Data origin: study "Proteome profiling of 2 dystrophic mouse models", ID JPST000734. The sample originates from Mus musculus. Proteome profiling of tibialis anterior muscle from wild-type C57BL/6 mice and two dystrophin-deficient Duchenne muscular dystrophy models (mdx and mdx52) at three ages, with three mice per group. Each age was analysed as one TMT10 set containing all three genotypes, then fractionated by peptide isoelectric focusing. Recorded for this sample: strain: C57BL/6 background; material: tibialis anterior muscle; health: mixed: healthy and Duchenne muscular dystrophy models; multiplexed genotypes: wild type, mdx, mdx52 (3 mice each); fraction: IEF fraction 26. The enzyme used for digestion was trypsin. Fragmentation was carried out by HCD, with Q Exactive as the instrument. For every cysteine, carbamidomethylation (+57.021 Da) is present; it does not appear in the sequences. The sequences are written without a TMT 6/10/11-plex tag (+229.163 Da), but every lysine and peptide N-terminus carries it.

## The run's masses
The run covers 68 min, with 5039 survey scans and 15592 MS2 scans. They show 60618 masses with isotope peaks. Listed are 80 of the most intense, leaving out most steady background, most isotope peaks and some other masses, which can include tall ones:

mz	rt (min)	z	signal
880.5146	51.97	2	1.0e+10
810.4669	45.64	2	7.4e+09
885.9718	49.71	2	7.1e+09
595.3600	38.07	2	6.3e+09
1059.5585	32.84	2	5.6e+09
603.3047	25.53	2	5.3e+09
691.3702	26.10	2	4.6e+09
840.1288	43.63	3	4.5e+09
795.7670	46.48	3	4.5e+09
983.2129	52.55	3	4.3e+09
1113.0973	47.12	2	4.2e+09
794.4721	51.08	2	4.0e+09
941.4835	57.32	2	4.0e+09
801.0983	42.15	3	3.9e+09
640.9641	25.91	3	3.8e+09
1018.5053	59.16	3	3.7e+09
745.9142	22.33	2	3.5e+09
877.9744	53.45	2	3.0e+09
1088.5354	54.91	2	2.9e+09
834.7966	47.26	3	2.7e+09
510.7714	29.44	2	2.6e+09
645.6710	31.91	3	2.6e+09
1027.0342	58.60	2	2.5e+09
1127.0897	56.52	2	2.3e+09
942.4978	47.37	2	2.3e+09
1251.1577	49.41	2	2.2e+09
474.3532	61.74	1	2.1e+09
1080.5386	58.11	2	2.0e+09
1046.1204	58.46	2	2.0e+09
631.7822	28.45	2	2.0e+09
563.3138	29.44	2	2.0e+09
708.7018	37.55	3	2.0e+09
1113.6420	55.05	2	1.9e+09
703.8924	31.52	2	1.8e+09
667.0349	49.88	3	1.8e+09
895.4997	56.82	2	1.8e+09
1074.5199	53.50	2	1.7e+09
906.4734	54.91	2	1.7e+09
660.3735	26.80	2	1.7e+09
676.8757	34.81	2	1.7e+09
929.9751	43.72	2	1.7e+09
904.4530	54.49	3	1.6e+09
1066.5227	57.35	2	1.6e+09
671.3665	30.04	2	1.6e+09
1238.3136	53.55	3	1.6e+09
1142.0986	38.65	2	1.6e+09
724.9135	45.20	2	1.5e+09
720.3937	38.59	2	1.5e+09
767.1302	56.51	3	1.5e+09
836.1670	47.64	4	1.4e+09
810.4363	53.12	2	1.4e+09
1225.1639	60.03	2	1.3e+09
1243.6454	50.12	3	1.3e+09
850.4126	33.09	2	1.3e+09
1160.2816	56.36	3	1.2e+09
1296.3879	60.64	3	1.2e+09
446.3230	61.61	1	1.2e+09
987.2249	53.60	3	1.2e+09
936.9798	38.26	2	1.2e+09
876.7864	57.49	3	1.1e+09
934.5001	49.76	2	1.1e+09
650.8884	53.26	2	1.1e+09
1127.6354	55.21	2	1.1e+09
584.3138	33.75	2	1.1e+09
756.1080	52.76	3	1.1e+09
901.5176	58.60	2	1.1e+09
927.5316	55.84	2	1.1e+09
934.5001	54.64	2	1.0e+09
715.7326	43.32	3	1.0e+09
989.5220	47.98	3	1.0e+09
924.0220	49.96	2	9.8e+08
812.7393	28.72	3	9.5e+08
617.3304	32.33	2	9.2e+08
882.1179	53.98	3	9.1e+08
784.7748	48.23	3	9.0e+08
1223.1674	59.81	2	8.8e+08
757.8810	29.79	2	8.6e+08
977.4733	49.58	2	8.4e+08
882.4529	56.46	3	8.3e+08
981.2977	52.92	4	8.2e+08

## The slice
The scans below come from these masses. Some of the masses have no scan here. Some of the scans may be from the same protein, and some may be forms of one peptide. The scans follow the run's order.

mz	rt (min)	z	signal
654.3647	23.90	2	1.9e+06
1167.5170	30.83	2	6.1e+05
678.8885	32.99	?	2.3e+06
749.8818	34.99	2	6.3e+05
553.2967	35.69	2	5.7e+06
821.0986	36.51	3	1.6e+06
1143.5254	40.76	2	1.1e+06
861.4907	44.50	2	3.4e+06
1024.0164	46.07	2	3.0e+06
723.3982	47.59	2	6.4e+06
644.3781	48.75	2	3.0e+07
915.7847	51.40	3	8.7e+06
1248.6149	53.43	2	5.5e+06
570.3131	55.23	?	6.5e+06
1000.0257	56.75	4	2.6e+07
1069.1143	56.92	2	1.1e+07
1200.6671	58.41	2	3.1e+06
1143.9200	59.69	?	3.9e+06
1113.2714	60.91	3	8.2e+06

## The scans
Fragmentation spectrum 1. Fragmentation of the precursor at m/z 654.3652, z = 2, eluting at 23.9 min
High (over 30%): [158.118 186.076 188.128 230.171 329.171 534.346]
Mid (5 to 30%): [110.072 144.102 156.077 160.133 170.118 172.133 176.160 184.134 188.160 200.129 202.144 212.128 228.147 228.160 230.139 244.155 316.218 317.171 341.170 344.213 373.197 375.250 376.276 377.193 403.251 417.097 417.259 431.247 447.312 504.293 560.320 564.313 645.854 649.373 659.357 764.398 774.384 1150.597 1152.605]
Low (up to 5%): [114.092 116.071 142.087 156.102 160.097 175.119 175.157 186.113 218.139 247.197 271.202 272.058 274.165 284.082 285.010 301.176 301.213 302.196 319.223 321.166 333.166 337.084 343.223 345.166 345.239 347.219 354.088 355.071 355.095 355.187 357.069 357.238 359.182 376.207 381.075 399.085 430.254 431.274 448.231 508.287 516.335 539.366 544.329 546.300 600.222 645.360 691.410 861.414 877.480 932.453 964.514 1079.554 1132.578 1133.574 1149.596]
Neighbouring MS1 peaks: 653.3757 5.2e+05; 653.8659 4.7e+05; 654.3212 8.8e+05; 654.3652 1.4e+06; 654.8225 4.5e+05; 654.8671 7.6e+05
What each peak is:
- 376.276: y1
- 447.312: y2
- 534.346: y3
- 649.373: y4
- 764.398: y5
- 877.480: y6
- 964.514: y7
- 344.213: b1
- 431.247: b2
- 544.329: b3
- 659.357: b4
- 774.384: b5
- 861.414: b6
- 932.453: b7
- 316.218: a1
- 403.251: a2
- 516.335: a3
- 645.360: precursor-H2O^2
- 645.854: precursor-NH3^2
- 230.171: whole tag
Top hit: NSLDDSAK
How sure: almost certain, 99%
Competing matches: none in contention
Protein: Signal peptidase complex subunit 2 (Spcs2, Q9CYN2)

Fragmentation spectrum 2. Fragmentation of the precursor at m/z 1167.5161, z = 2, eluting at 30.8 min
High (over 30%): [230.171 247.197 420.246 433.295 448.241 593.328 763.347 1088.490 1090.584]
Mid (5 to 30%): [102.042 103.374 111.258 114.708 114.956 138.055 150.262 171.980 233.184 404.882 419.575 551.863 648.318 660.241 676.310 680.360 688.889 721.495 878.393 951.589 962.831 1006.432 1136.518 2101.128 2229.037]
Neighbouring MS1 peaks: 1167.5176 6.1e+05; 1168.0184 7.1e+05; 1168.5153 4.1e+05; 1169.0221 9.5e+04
What each peak is:
- 433.295: y2
- 593.328: y3
- 680.360: y4
- 448.241: b1
- 648.318: b3
- 763.347: b4
- 1006.432: b6
- 420.246: a1
- 230.171: whole tag
Top hit: W(diox)AEDNEVQNCM(ox)SCGK
How sure: highly likely, 90%
Competing matches: none in contention
Protein: Early endosome antigen 1 (Eea1, Q8BL66)

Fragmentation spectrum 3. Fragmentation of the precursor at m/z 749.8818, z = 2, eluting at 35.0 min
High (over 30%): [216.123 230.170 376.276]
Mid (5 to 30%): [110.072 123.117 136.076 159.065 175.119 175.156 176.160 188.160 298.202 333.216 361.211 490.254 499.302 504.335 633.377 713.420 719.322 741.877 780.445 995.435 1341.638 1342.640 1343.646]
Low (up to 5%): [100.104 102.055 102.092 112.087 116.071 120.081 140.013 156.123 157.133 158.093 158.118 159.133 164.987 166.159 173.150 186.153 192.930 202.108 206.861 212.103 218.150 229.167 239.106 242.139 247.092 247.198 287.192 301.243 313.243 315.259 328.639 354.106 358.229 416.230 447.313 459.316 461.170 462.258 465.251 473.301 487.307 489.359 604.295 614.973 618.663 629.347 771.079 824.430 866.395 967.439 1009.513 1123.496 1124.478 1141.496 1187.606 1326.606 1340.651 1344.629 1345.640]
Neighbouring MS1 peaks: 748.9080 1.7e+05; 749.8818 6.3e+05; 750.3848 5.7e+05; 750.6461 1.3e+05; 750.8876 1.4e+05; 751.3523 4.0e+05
What each peak is:
- 376.276: y1
- 504.335: y2
- 633.377: y3
- 780.445: y4
- 1009.513: y6
- 361.211: b1
- 490.254: b2
- 604.295: b3
- 719.322: b4
- 866.395: b5
- 995.435: b6
- 1123.496: b7
- 487.307: y2-NH3
- 333.216: a1
- 462.258: a2
- 967.439: a6
- 102.055: immonium E
- 120.081: immonium F
- 230.170: whole tag
Top hit: MENDFEQK
How sure: highly likely, 90%
Competing matches: none in contention
Protein: Protein diaphanous homolog 1 (Diaph1, O08808)

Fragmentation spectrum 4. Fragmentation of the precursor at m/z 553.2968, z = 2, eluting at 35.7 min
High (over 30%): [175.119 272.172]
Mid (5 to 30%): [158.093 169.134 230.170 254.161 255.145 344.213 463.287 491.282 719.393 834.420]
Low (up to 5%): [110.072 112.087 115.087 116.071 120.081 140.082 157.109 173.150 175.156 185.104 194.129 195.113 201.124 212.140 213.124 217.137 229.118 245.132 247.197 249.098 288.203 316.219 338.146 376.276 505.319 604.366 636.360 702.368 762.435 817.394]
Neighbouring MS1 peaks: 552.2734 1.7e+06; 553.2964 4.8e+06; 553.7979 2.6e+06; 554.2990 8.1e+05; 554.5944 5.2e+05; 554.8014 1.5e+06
What each peak is:
- 175.119: y1
- 272.172: y2
- 344.213: b1
- 491.282: b2
- 604.366: b3
- 719.393: b4
- 834.420: b5
- 157.109: y1-H2O
- 158.093: y1-NH3
- 254.161: y2-H2O
- 255.145: y2-NH3
- 702.368: b4-NH3
- 817.394: b5-NH3
- 316.219: a1
- 463.287: a2
- 201.124: internal-LD-CO
- 229.118: internal-LD
- 112.087: immonium R-NH3
- 120.081: immonium F
- 230.170: whole tag
Top hit: NFLDDPR
How sure: almost certain, 98%
Competing matches: none in contention
Protein: Coiled-coil domain-containing protein 9 (Ccdc9, Q8VC31)

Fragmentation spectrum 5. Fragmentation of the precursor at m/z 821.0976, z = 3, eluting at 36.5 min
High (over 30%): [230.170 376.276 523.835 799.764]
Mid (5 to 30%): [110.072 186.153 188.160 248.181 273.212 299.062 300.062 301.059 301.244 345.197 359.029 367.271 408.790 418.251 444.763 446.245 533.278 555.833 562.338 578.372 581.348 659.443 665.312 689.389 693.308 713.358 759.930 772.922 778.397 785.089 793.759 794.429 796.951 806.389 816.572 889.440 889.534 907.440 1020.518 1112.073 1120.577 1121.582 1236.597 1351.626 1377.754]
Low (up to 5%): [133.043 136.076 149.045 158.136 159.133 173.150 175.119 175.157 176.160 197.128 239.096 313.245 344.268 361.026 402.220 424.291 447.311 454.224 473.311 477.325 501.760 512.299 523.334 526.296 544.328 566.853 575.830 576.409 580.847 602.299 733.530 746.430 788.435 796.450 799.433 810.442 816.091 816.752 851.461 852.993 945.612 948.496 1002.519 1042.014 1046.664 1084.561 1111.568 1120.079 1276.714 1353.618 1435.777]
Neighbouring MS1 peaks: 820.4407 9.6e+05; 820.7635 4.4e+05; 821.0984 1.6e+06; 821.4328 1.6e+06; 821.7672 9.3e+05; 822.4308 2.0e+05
What each peak is:
- 376.276: y1
- 733.530: y2
- 367.271: y2^2
- 555.833: y5^2
- 345.197: b1
- 446.245: b2
- 533.278: b3
- 693.308: b4
- 806.389: b5
- 907.440: b6
- 1020.518: b7
- 1236.597: b9
- 1351.626: b10
- 816.572: y3-CH4SO
- 945.612: y4-CH4SO
- 1046.664: y5-CH4SO
- 523.835: y5-CH4SO^2
- 1276.714: y7-CH4SO
- 1377.754: y8-CH4SO
- 1002.519: b7-H2O
- 418.251: a2
- 665.312: a4
- 778.397: a5
- 799.764: precursor-CH4SO^3
- 133.043: immonium C(cam)
- 230.170: whole tag
Top hit: DTSCLTLTDDTEM(ox)KK
How sure: almost certain, 99%
Competing matches: none in contention
Protein: Zinc finger CCCH domain-containing protein 11A (Zc3h11a, Q6NZF1)

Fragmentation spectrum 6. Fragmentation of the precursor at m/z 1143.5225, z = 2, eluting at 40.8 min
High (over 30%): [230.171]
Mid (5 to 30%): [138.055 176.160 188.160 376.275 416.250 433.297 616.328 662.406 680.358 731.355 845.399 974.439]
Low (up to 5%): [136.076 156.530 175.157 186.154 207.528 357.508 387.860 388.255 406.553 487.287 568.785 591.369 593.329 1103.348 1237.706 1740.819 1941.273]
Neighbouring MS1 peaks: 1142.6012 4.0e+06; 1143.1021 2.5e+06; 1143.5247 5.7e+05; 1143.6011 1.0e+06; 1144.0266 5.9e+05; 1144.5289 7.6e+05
Compared with scan 2, the neutral mass is about 47.99 Da lighter. The peaks in common include that scan's y2, y3 and y4.
What each peak is:
- 376.275: y1
- 433.297: y2
- 593.329: y3
- 680.358: y4
- 416.250: b1
- 487.287: b2
- 616.328: b3
- 731.355: b4
- 845.399: b5
- 974.439: b6
- 388.255: a1
- 230.171: whole tag
Top hit: WAEDNEVQNCMSCGK
How sure: almost certain, 99%
Competing matches: none in contention
Protein: Early endosome antigen 1 (Eea1, Q8BL66)

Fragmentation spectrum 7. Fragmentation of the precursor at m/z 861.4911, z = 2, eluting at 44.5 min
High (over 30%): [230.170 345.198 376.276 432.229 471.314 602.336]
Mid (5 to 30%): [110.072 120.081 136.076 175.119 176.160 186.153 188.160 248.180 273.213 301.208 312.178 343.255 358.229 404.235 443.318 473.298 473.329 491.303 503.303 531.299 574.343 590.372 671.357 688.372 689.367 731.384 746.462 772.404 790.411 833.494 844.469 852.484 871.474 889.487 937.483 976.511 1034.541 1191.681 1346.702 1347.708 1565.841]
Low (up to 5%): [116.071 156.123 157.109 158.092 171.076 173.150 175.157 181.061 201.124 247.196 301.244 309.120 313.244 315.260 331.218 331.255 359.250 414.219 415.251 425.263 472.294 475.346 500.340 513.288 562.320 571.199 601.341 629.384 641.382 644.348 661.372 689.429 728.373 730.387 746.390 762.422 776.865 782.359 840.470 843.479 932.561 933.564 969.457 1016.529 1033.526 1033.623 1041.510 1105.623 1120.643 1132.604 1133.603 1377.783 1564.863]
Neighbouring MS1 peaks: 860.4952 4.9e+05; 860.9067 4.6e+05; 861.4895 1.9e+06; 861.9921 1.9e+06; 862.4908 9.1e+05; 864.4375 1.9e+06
What each peak is:
- 376.276: y1
- 491.303: y2
- 590.372: y3
- 746.462: y5
- 833.494: y6
- 932.561: y7
- 1120.643: y9
- 1191.681: y10
- 1377.783: y12
- 345.198: b1
- 432.229: b2
- 531.299: b3
- 602.336: b4
- 689.367: b5
- 790.411: b6
- 889.487: b7
- 976.511: b8
- 1132.604: b10
- 1346.702: b12
- 359.250: y1-NH3
- 414.219: b2-H2O
- 513.288: b3-H2O
- 671.357: b5-H2O
- 772.404: b6-H2O
- 871.474: b7-H2O
- 404.235: a2
- 503.303: a3
- 574.343: a4
- 661.372: a5
- 762.422: a6
- 852.484: precursor-H2O^2
- 201.124: internal-TV
- 230.170: whole tag
- 1133.603: b10 13C
- 1347.708: b12 13C
Top hit: DSVASTVSGVVDK
How sure: almost certain, 99%
Competing matches: none in contention
Protein: Perilipin-2 (Plin2, P43883)

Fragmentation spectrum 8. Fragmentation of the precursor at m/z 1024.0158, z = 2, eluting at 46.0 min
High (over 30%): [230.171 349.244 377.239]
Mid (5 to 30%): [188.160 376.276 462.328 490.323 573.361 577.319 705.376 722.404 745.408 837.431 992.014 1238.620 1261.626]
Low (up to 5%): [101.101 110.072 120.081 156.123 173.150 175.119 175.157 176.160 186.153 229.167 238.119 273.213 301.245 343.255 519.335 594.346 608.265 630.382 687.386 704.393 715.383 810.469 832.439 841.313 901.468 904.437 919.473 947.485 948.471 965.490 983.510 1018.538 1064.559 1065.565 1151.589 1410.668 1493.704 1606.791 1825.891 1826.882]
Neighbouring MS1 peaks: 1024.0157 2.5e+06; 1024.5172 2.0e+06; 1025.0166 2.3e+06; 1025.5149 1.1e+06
What each peak is:
- 376.276: y1
- 594.346: y2
- 722.404: y3
- 837.431: y4
- 965.490: y5
- 1064.559: y6
- 1151.589: y7
- 1238.620: y8
- 1410.668: y10
- 377.239: b1
- 490.323: b2
- 577.319: y2-NH3
- 704.393: y3-H2O
- 705.376: y3-NH3
- 947.485: y5-H2O
- 948.471: y5-NH3
- 1493.704: y11-CH4SO
- 1606.791: y12-CH4SO
- 573.361: b3-CH4SO
- 630.382: b4-CH4SO
- 745.408: b5-CH4SO
- 832.439: b6-CH4SO
- 919.473: b7-CH4SO
- 1018.538: b8-CH4SO
- 1261.626: b10-CH4SO
- 349.244: a1
- 462.328: a2
- 992.014: precursor-CH4SO^2
- 120.081: immonium F
- 230.171: whole tag
- 1065.565: y6 13C
Top hit: FIM(ox)GDSSVQDQW(diox)K
How sure: highly likely, 90%
Competing matches: none in contention
Protein: Tyrosine-protein phosphatase non-receptor type 1 (Ptpn1, P35821)

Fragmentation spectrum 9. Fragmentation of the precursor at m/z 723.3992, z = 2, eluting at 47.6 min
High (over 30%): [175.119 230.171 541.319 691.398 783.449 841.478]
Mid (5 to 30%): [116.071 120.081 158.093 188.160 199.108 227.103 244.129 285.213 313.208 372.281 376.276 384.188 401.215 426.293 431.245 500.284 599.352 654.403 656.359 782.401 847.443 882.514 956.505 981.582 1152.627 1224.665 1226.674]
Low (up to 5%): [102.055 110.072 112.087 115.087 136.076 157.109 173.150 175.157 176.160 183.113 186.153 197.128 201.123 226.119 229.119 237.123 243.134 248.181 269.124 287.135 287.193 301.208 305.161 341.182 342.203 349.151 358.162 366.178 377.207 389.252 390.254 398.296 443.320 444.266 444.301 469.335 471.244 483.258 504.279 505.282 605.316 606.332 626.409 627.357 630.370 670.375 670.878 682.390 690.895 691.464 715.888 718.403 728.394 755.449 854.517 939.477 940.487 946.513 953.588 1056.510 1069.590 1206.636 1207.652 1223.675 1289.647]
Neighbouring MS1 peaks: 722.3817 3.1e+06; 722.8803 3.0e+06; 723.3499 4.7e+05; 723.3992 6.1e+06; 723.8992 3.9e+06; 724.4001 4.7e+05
What each peak is:
- 175.119: y1
- 401.215: y3
- 500.284: y4
- 599.352: y5
- 728.394: y6
- 841.478: y7
- 956.505: y8
- 1069.590: y9
- 377.207: b1
- 605.316: b3
- 718.403: b4
- 847.443: b5
- 946.513: b6
- 157.109: y1-H2O
- 158.093: y1-NH3
- 287.135: y2-NH3
- 384.188: y3-NH3
- 483.258: y4-NH3
- 939.477: y8-NH3
- 426.293: b2-CH4SO
- 541.319: b3-CH4SO
- 654.403: b4-CH4SO
- 783.449: b5-CH4SO
- 882.514: b6-CH4SO
- 981.582: b7-CH4SO
- 691.398: precursor-CH4SO^2
- 342.203: internal-LDL
- 358.162: internal-DLE
- 471.244: internal-LDLE
- 102.055: immonium E
- 112.087: immonium R-NH3
- 230.171: whole tag
Top hit: M(ox)LDLEVVPER
How sure: almost certain, 99%
Competing matches: none in contention
Protein: Phagosome assembly factor 1 (Phaf1, Q922R1)

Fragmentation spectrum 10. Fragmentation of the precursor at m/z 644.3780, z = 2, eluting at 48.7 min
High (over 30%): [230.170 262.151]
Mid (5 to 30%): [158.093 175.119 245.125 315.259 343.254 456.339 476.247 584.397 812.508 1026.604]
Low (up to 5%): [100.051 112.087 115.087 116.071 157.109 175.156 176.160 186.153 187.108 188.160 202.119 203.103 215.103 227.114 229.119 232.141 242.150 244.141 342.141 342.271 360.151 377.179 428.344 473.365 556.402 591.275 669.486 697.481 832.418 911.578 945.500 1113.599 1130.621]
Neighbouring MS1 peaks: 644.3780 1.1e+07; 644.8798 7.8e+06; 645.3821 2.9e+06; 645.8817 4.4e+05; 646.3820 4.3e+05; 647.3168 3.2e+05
What each peak is:
- 175.119: y1
- 262.151: y2
- 377.179: y3
- 476.247: y4
- 591.275: y5
- 832.418: y7
- 945.500: y8
- 343.254: b1
- 456.339: b2
- 584.397: b3
- 697.481: b4
- 812.508: b5
- 911.578: b6
- 1026.604: b7
- 157.109: y1-H2O
- 158.093: y1-NH3
- 244.141: y2-H2O
- 245.125: y2-NH3
- 360.151: y3-NH3
- 315.259: a1
- 428.344: a2
- 556.402: a3
- 669.486: a4
- 187.108: internal-DV-CO
- 215.103: internal-DV
- 229.119: internal-LD
- 242.150: internal-LQ
- 112.087: immonium R-NH3
- 230.170: whole tag
Top hit: ILQLDVDSR
How sure: almost certain, 99%
Competing matches: none in contention
Protein: Integrin alpha-7 (Itga7, Q61738)

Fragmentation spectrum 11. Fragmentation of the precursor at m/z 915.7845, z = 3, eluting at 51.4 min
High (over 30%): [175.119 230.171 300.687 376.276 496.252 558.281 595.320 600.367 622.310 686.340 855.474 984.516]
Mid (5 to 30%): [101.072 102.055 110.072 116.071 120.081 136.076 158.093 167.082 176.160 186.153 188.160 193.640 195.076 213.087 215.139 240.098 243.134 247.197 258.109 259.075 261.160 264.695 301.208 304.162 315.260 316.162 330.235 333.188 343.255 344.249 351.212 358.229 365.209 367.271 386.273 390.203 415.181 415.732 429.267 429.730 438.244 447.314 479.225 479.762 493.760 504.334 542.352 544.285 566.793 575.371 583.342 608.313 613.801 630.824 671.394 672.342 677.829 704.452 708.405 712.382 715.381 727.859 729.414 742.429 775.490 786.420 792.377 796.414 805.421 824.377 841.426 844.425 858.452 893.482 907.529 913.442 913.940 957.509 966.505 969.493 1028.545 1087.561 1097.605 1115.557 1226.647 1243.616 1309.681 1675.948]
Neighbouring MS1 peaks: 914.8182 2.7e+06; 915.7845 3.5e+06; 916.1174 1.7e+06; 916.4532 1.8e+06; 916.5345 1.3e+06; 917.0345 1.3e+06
What each peak is:
- 175.119: y1
- 333.188: y3
- 496.252: y4
- 595.320: y5
- 708.405: y6
- 855.474: y7
- 984.516: y8
- 1097.605: y9
- 1226.647: y10
- 386.273: b1
- 193.640: b1^2
- 600.367: b3
- 300.687: b3^2
- 729.414: b4
- 365.209: b4^2
- 858.452: b5
- 429.730: b5^2
- 493.760: b6^2
- 1115.557: b7
- 558.281: b7^2
- 1243.616: b8
- 622.310: b8^2
- 686.340: b9^2
- 824.377: b11^2
- 158.093: y1-NH3
- 316.162: y3-NH3
- 479.225: y4-NH3
- 966.505: y8-H2O
- 1309.681: y11-CH4SO
- 583.342: b3-NH3
- 712.382: b4-NH3
- 841.426: b5-NH3
- 969.493: b6-NH3
- 613.801: b8-NH3^2
- 677.829: b9-NH3^2
- 1087.561: a7
- 215.139: internal-EL-CO
- 240.098: internal-EQ-H2O
- 243.134: internal-EL
- 258.109: internal-EQ
- 261.160: internal-FL
- 390.203: internal-LEF
- 101.072: immonium Q
- 102.055: immonium E
- 120.081: immonium F
- 136.076: immonium Y
- 230.171: whole tag
Top hit: RVDEEQEQQM(ox)ELEFLVYGTR via the M+1 peak
How sure: almost certain, 99%
Competing matches: none in contention
Protein: Alpha-mannosidase 2x (Man2a2, Q8BRK9)

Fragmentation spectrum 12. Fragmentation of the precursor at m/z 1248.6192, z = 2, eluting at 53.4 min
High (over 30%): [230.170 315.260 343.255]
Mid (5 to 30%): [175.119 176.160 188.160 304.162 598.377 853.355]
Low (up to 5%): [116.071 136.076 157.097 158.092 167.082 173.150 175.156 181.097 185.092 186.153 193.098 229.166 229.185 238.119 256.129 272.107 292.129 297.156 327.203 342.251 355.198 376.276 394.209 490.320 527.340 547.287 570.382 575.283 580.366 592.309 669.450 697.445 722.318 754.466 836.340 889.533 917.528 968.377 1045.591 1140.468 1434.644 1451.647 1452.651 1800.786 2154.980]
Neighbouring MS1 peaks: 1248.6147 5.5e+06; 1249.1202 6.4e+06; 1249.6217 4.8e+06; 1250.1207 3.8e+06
What each peak is:
- 175.119: y1
- 304.162: y2
- 722.318: y6
- 853.355: y7
- 968.377: y8
- 1140.468: y10
- 1451.647: y13
- 343.255: b1
- 527.340: b3
- 598.377: b4
- 697.445: b5
- 754.466: b6
- 917.528: b7
- 1045.591: b8
- 158.092: y1-NH3
- 580.366: b4-H2O
- 315.260: a1
- 570.382: a4
- 669.450: a5
- 889.533: a7
- 157.097: internal-VG
- 167.082: internal-PS-H2O
- 185.092: internal-PS
- 238.119: internal-PSA-H2O
- 256.129: internal-PSA
- 292.129: internal-YQ
- 355.198: internal-PSAV
- 575.283: internal-PSAVGY
- 136.076: immonium Y
- 230.170: whole tag
- 1452.651: y13 13C
Top hit: IPSAVGYQPTLATDMGTMQ(deam)ER
How sure: highly likely, 95%
Competing matches: none in contention
Protein: ATP synthase F(1) complex catalytic subunit beta, mitochondrial (Atp5f1b, P56480)

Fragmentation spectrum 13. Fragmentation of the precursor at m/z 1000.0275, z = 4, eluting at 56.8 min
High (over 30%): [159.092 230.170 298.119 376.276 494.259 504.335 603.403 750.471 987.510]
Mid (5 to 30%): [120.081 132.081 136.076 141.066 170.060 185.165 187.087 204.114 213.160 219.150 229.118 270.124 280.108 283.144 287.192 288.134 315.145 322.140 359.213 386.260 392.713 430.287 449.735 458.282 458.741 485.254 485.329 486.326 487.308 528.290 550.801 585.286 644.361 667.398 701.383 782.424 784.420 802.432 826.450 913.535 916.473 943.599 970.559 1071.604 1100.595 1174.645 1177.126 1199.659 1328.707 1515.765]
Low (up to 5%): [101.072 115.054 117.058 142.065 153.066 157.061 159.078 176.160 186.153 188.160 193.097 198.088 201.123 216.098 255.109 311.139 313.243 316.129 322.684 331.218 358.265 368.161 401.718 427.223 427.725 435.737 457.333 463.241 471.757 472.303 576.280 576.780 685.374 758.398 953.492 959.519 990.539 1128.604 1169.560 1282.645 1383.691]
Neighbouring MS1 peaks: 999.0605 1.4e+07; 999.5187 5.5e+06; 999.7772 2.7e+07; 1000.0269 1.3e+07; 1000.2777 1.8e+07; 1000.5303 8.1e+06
What each peak is:
- 376.276: y1
- 504.335: y2
- 603.403: y3
- 750.471: y4
- 913.535: y5
- 970.559: y6
- 1071.604: y7
- 1128.604: y16^2
- 1177.126: y17^2
- 359.213: b1
- 458.282: b2
- 644.361: b3
- 701.383: b4
- 802.432: b5
- 916.473: b6
- 987.510: b7
- 1100.595: b8
- 1199.659: b9
- 1328.707: b10
- 358.265: y1-H2O
- 486.326: y2-H2O
- 487.308: y2-NH3
- 784.420: b5-H2O
- 331.218: a1
- 430.287: a2
- 959.519: a7
- 141.066: internal-GT-H2O
- 159.078: internal-GT
- 185.165: internal-LV-CO
- 198.088: internal-TN-H2O
- 201.123: internal-VE-CO
- 213.160: internal-LV
- 216.098: internal-TN
- 229.118: internal-VE
- 283.144: internal-YF-CO
- 288.134: internal-EW-CO
- 298.119: internal-EW-H2O
- 311.139: internal-YF
- 315.145: internal-WQ
- 316.129: internal-EW
- 322.140: internal-TGY
- 368.161: internal-GYF
- 667.398: internal-PPKD
- 685.374: internal-PKDD
- 782.424: internal-PPKDD
- 101.072: immonium Q
- 120.081: immonium F
- 136.076: immonium Y
- 159.092: immonium W
- 230.170: whole tag
Top hit: EVWGTNALVEWQPPKDDGNSEITGYFVQK via the M+2 peak
How sure: almost certain, 98%
Competing matches: none in contention
Protein: Myosin-binding protein C, fast-type (Mybpc2, Q5XKE0)

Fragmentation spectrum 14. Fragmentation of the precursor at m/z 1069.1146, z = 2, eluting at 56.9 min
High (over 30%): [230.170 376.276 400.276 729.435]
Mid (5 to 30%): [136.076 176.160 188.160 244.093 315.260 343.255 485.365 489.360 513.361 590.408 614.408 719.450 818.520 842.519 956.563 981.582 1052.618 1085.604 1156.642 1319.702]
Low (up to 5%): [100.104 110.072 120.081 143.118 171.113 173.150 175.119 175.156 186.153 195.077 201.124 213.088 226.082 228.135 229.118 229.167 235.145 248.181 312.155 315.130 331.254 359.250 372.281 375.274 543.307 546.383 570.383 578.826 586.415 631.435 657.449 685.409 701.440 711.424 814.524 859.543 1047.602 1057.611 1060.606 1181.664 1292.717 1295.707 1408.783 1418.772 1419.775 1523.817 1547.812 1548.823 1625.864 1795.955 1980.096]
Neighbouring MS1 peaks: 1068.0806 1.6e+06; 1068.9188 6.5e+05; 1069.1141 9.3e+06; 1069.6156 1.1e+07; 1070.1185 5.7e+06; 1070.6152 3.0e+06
What each peak is:
- 376.276: y1
- 489.360: y2
- 590.408: y3
- 719.450: y4
- 818.520: y5
- 981.582: y6
- 1052.618: y7
- 1181.664: y8
- 1295.707: y9
- 1408.783: y10
- 1523.817: y11
- 343.255: b1
- 400.276: b2
- 513.361: b3
- 614.408: b4
- 729.435: b5
- 842.519: b6
- 956.563: b7
- 1085.604: b8
- 1156.642: b9
- 1319.702: b10
- 1418.772: b11
- 1547.812: b12
- 359.250: y1-NH3
- 701.440: y4-H2O
- 711.424: b5-H2O
- 315.260: a1
- 372.281: a2
- 485.365: a3
- 586.415: a4
- 814.524: a6
- 1057.611: a8
- 1060.606: precursor-NH3^2
- 143.118: internal-GL-CO
- 171.113: internal-GL
- 201.124: internal-DI-CO
- 226.082: internal-NE-H2O
- 228.135: internal-IN
- 229.118: internal-DI
- 244.093: internal-NE
- 315.130: internal-NEA
- 136.076: immonium Y
- 230.170: whole tag
- 1548.823: b12 13C
Top hit: LGLTDINEAYVETLK
How sure: almost certain, 99%
Competing matches: none in contention
Protein: Cysteine protease ATG4B (Atg4b, Q8BGE6)

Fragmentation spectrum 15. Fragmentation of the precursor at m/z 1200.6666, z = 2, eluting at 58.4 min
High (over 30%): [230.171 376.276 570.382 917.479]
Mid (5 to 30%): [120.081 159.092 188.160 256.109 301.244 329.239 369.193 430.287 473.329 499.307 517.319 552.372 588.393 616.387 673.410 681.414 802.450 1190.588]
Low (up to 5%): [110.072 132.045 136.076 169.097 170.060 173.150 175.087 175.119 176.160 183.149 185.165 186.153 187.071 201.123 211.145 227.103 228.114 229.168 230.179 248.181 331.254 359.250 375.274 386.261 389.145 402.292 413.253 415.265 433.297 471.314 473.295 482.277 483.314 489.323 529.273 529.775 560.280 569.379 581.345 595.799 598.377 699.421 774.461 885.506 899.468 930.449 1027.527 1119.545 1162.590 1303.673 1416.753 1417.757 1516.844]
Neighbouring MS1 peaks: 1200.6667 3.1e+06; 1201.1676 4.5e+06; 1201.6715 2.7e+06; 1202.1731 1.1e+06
What each peak is:
- 376.276: y1
- 473.329: y2
- 570.382: y3
- 699.421: y4
- 885.506: y5
- 329.239: b1
- 430.287: b2
- 517.319: b3
- 616.387: b4
- 673.410: b5
- 802.450: b6
- 917.479: b7
- 1119.545: b8
- 1190.588: b9
- 1303.673: b10
- 1416.753: b11
- 359.250: y1-NH3
- 552.372: y3-H2O
- 681.414: y4-H2O
- 499.307: b3-H2O
- 598.377: b4-H2O
- 899.468: b7-H2O
- 301.244: a1
- 402.292: a2
- 489.323: a3
- 588.393: a4
- 774.461: a6
- 1162.590: a9
- 187.071: internal-GE
- 227.103: internal-EP
- 389.145: internal-DW(ox)A
- 159.092: immonium W
- 230.171: whole tag
- 1417.757: b11 13C
Top hit: VTSVGEDW(ox)AILVWEPPK
How sure: highly likely, 90%
Competing matches: none in contention
Protein: Myosin-binding protein C, fast-type (Mybpc2, Q5XKE0)

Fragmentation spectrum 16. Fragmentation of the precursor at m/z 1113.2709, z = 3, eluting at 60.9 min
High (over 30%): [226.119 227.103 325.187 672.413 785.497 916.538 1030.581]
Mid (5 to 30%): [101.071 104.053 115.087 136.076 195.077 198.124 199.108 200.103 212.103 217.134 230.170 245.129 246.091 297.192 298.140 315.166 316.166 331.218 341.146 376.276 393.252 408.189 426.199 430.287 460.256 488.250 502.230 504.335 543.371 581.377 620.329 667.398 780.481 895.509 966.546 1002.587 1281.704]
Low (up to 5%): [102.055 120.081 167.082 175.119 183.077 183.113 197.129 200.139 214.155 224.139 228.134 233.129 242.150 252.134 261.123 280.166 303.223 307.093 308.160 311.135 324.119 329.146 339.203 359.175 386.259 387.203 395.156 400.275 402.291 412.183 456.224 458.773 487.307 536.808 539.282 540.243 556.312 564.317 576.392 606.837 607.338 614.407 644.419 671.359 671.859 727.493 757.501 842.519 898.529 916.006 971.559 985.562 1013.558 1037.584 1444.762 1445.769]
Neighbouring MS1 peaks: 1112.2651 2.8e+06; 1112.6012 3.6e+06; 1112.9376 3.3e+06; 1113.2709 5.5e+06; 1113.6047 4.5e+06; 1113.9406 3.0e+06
What each peak is:
- 376.276: y1
- 504.335: y2
- 667.398: y3
- 780.481: y4
- 895.509: y5
- 966.546: y6
- 1037.584: y7
- 1281.704: y9
- 1444.762: y10
- 331.218: b1
- 430.287: b2
- 543.371: b3
- 672.413: b4
- 785.497: b5
- 916.538: b6
- 1030.581: b7
- 487.307: y2-NH3
- 898.529: b6-H2O
- 1013.558: b7-NH3
- 303.223: a1
- 402.291: a2
- 644.419: a4
- 757.501: a5
- 1002.587: a7
- 298.140: internal-PEA
- 311.135: internal-EAQ-H2O
- 316.166: internal-PFA
- 325.187: internal-PQV
- 329.146: internal-EAQ
- 339.203: internal-QLP
- 341.146: internal-NPE
- 359.175: internal-LMN
- 387.203: internal-PFAA
- 408.189: internal-YPF
- 412.183: internal-NPEA
- 426.199: internal-PEAQ
- 488.250: internal-PQVY
- 502.230: internal-PFAAD
- 539.282: internal-PEAQL
- 101.071: immonium Q
- 102.055: immonium E
- 104.053: immonium M
- 120.081: immonium F
- 136.076: immonium Y
- 230.170: whole tag
- 1445.769: y10 13C
Top hit: TVLELMNPEAQLPQVYPFAADLYQK via the M+1 peak
How sure: highly likely, 95%
Competing matches: none in contention
Protein: Ras GTPase-activating-like protein IQGAP1 (Iqgap1, Q9JKF1)

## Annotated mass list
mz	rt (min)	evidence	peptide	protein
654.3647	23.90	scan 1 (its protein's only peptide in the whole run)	NSLDDSAK	Spcs2 (rests on one peptide)
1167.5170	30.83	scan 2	W(diox)AEDNEVQNCM(ox)SCGK	Eea1
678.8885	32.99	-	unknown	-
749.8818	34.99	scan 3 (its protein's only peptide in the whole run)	MENDFEQK	Diaph1 (rests on one peptide)
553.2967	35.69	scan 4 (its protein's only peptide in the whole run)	NFLDDPR	Ccdc9 (rests on one peptide)
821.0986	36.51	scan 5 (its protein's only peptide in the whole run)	DTSCLTLTDDTEM(ox)KK	Zc3h11a (rests on one peptide)
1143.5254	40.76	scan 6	WAEDNEVQNCMSCGK	Eea1
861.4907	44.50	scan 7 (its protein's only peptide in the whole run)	DSVASTVSGVVDK	Plin2 (rests on one peptide)
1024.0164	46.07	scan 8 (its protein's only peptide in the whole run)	FIM(ox)GDSSVQDQW(diox)K	Ptpn1 (rests on one peptide)
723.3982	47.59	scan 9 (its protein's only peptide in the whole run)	M(ox)LDLEVVPER	Phaf1 (rests on one peptide)
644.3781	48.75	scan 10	ILQLDVDSR	Itga7
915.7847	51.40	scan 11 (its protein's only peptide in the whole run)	RVDEEQEQQM(ox)ELEFLVYGTR via the M+1 peak	Man2a2 (rests on one peptide)
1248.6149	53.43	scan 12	IPSAVGYQPTLATDMGTMQ(deam)ER	Atp5f1b
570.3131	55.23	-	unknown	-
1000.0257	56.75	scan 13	EVWGTNALVEWQPPKDDGNSEITGYFVQK via the M+2 peak	Mybpc2
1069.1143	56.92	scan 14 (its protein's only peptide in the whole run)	LGLTDINEAYVETLK	Atg4b (rests on one peptide)
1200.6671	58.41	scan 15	VTSVGEDW(ox)AILVWEPPK	Mybpc2
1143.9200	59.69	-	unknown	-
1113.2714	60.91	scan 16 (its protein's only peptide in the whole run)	TVLELMNPEAQLPQVYPFAADLYQK via the M+1 peak	Iqgap1 (rests on one peptide)

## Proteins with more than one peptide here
- Scans 13 and 15: 2 peptides of Myosin-binding protein C, fast-type (Mybpc2, Q5XKE0). These scans cover residues 642-658 and 938-966 of its 1136 residues.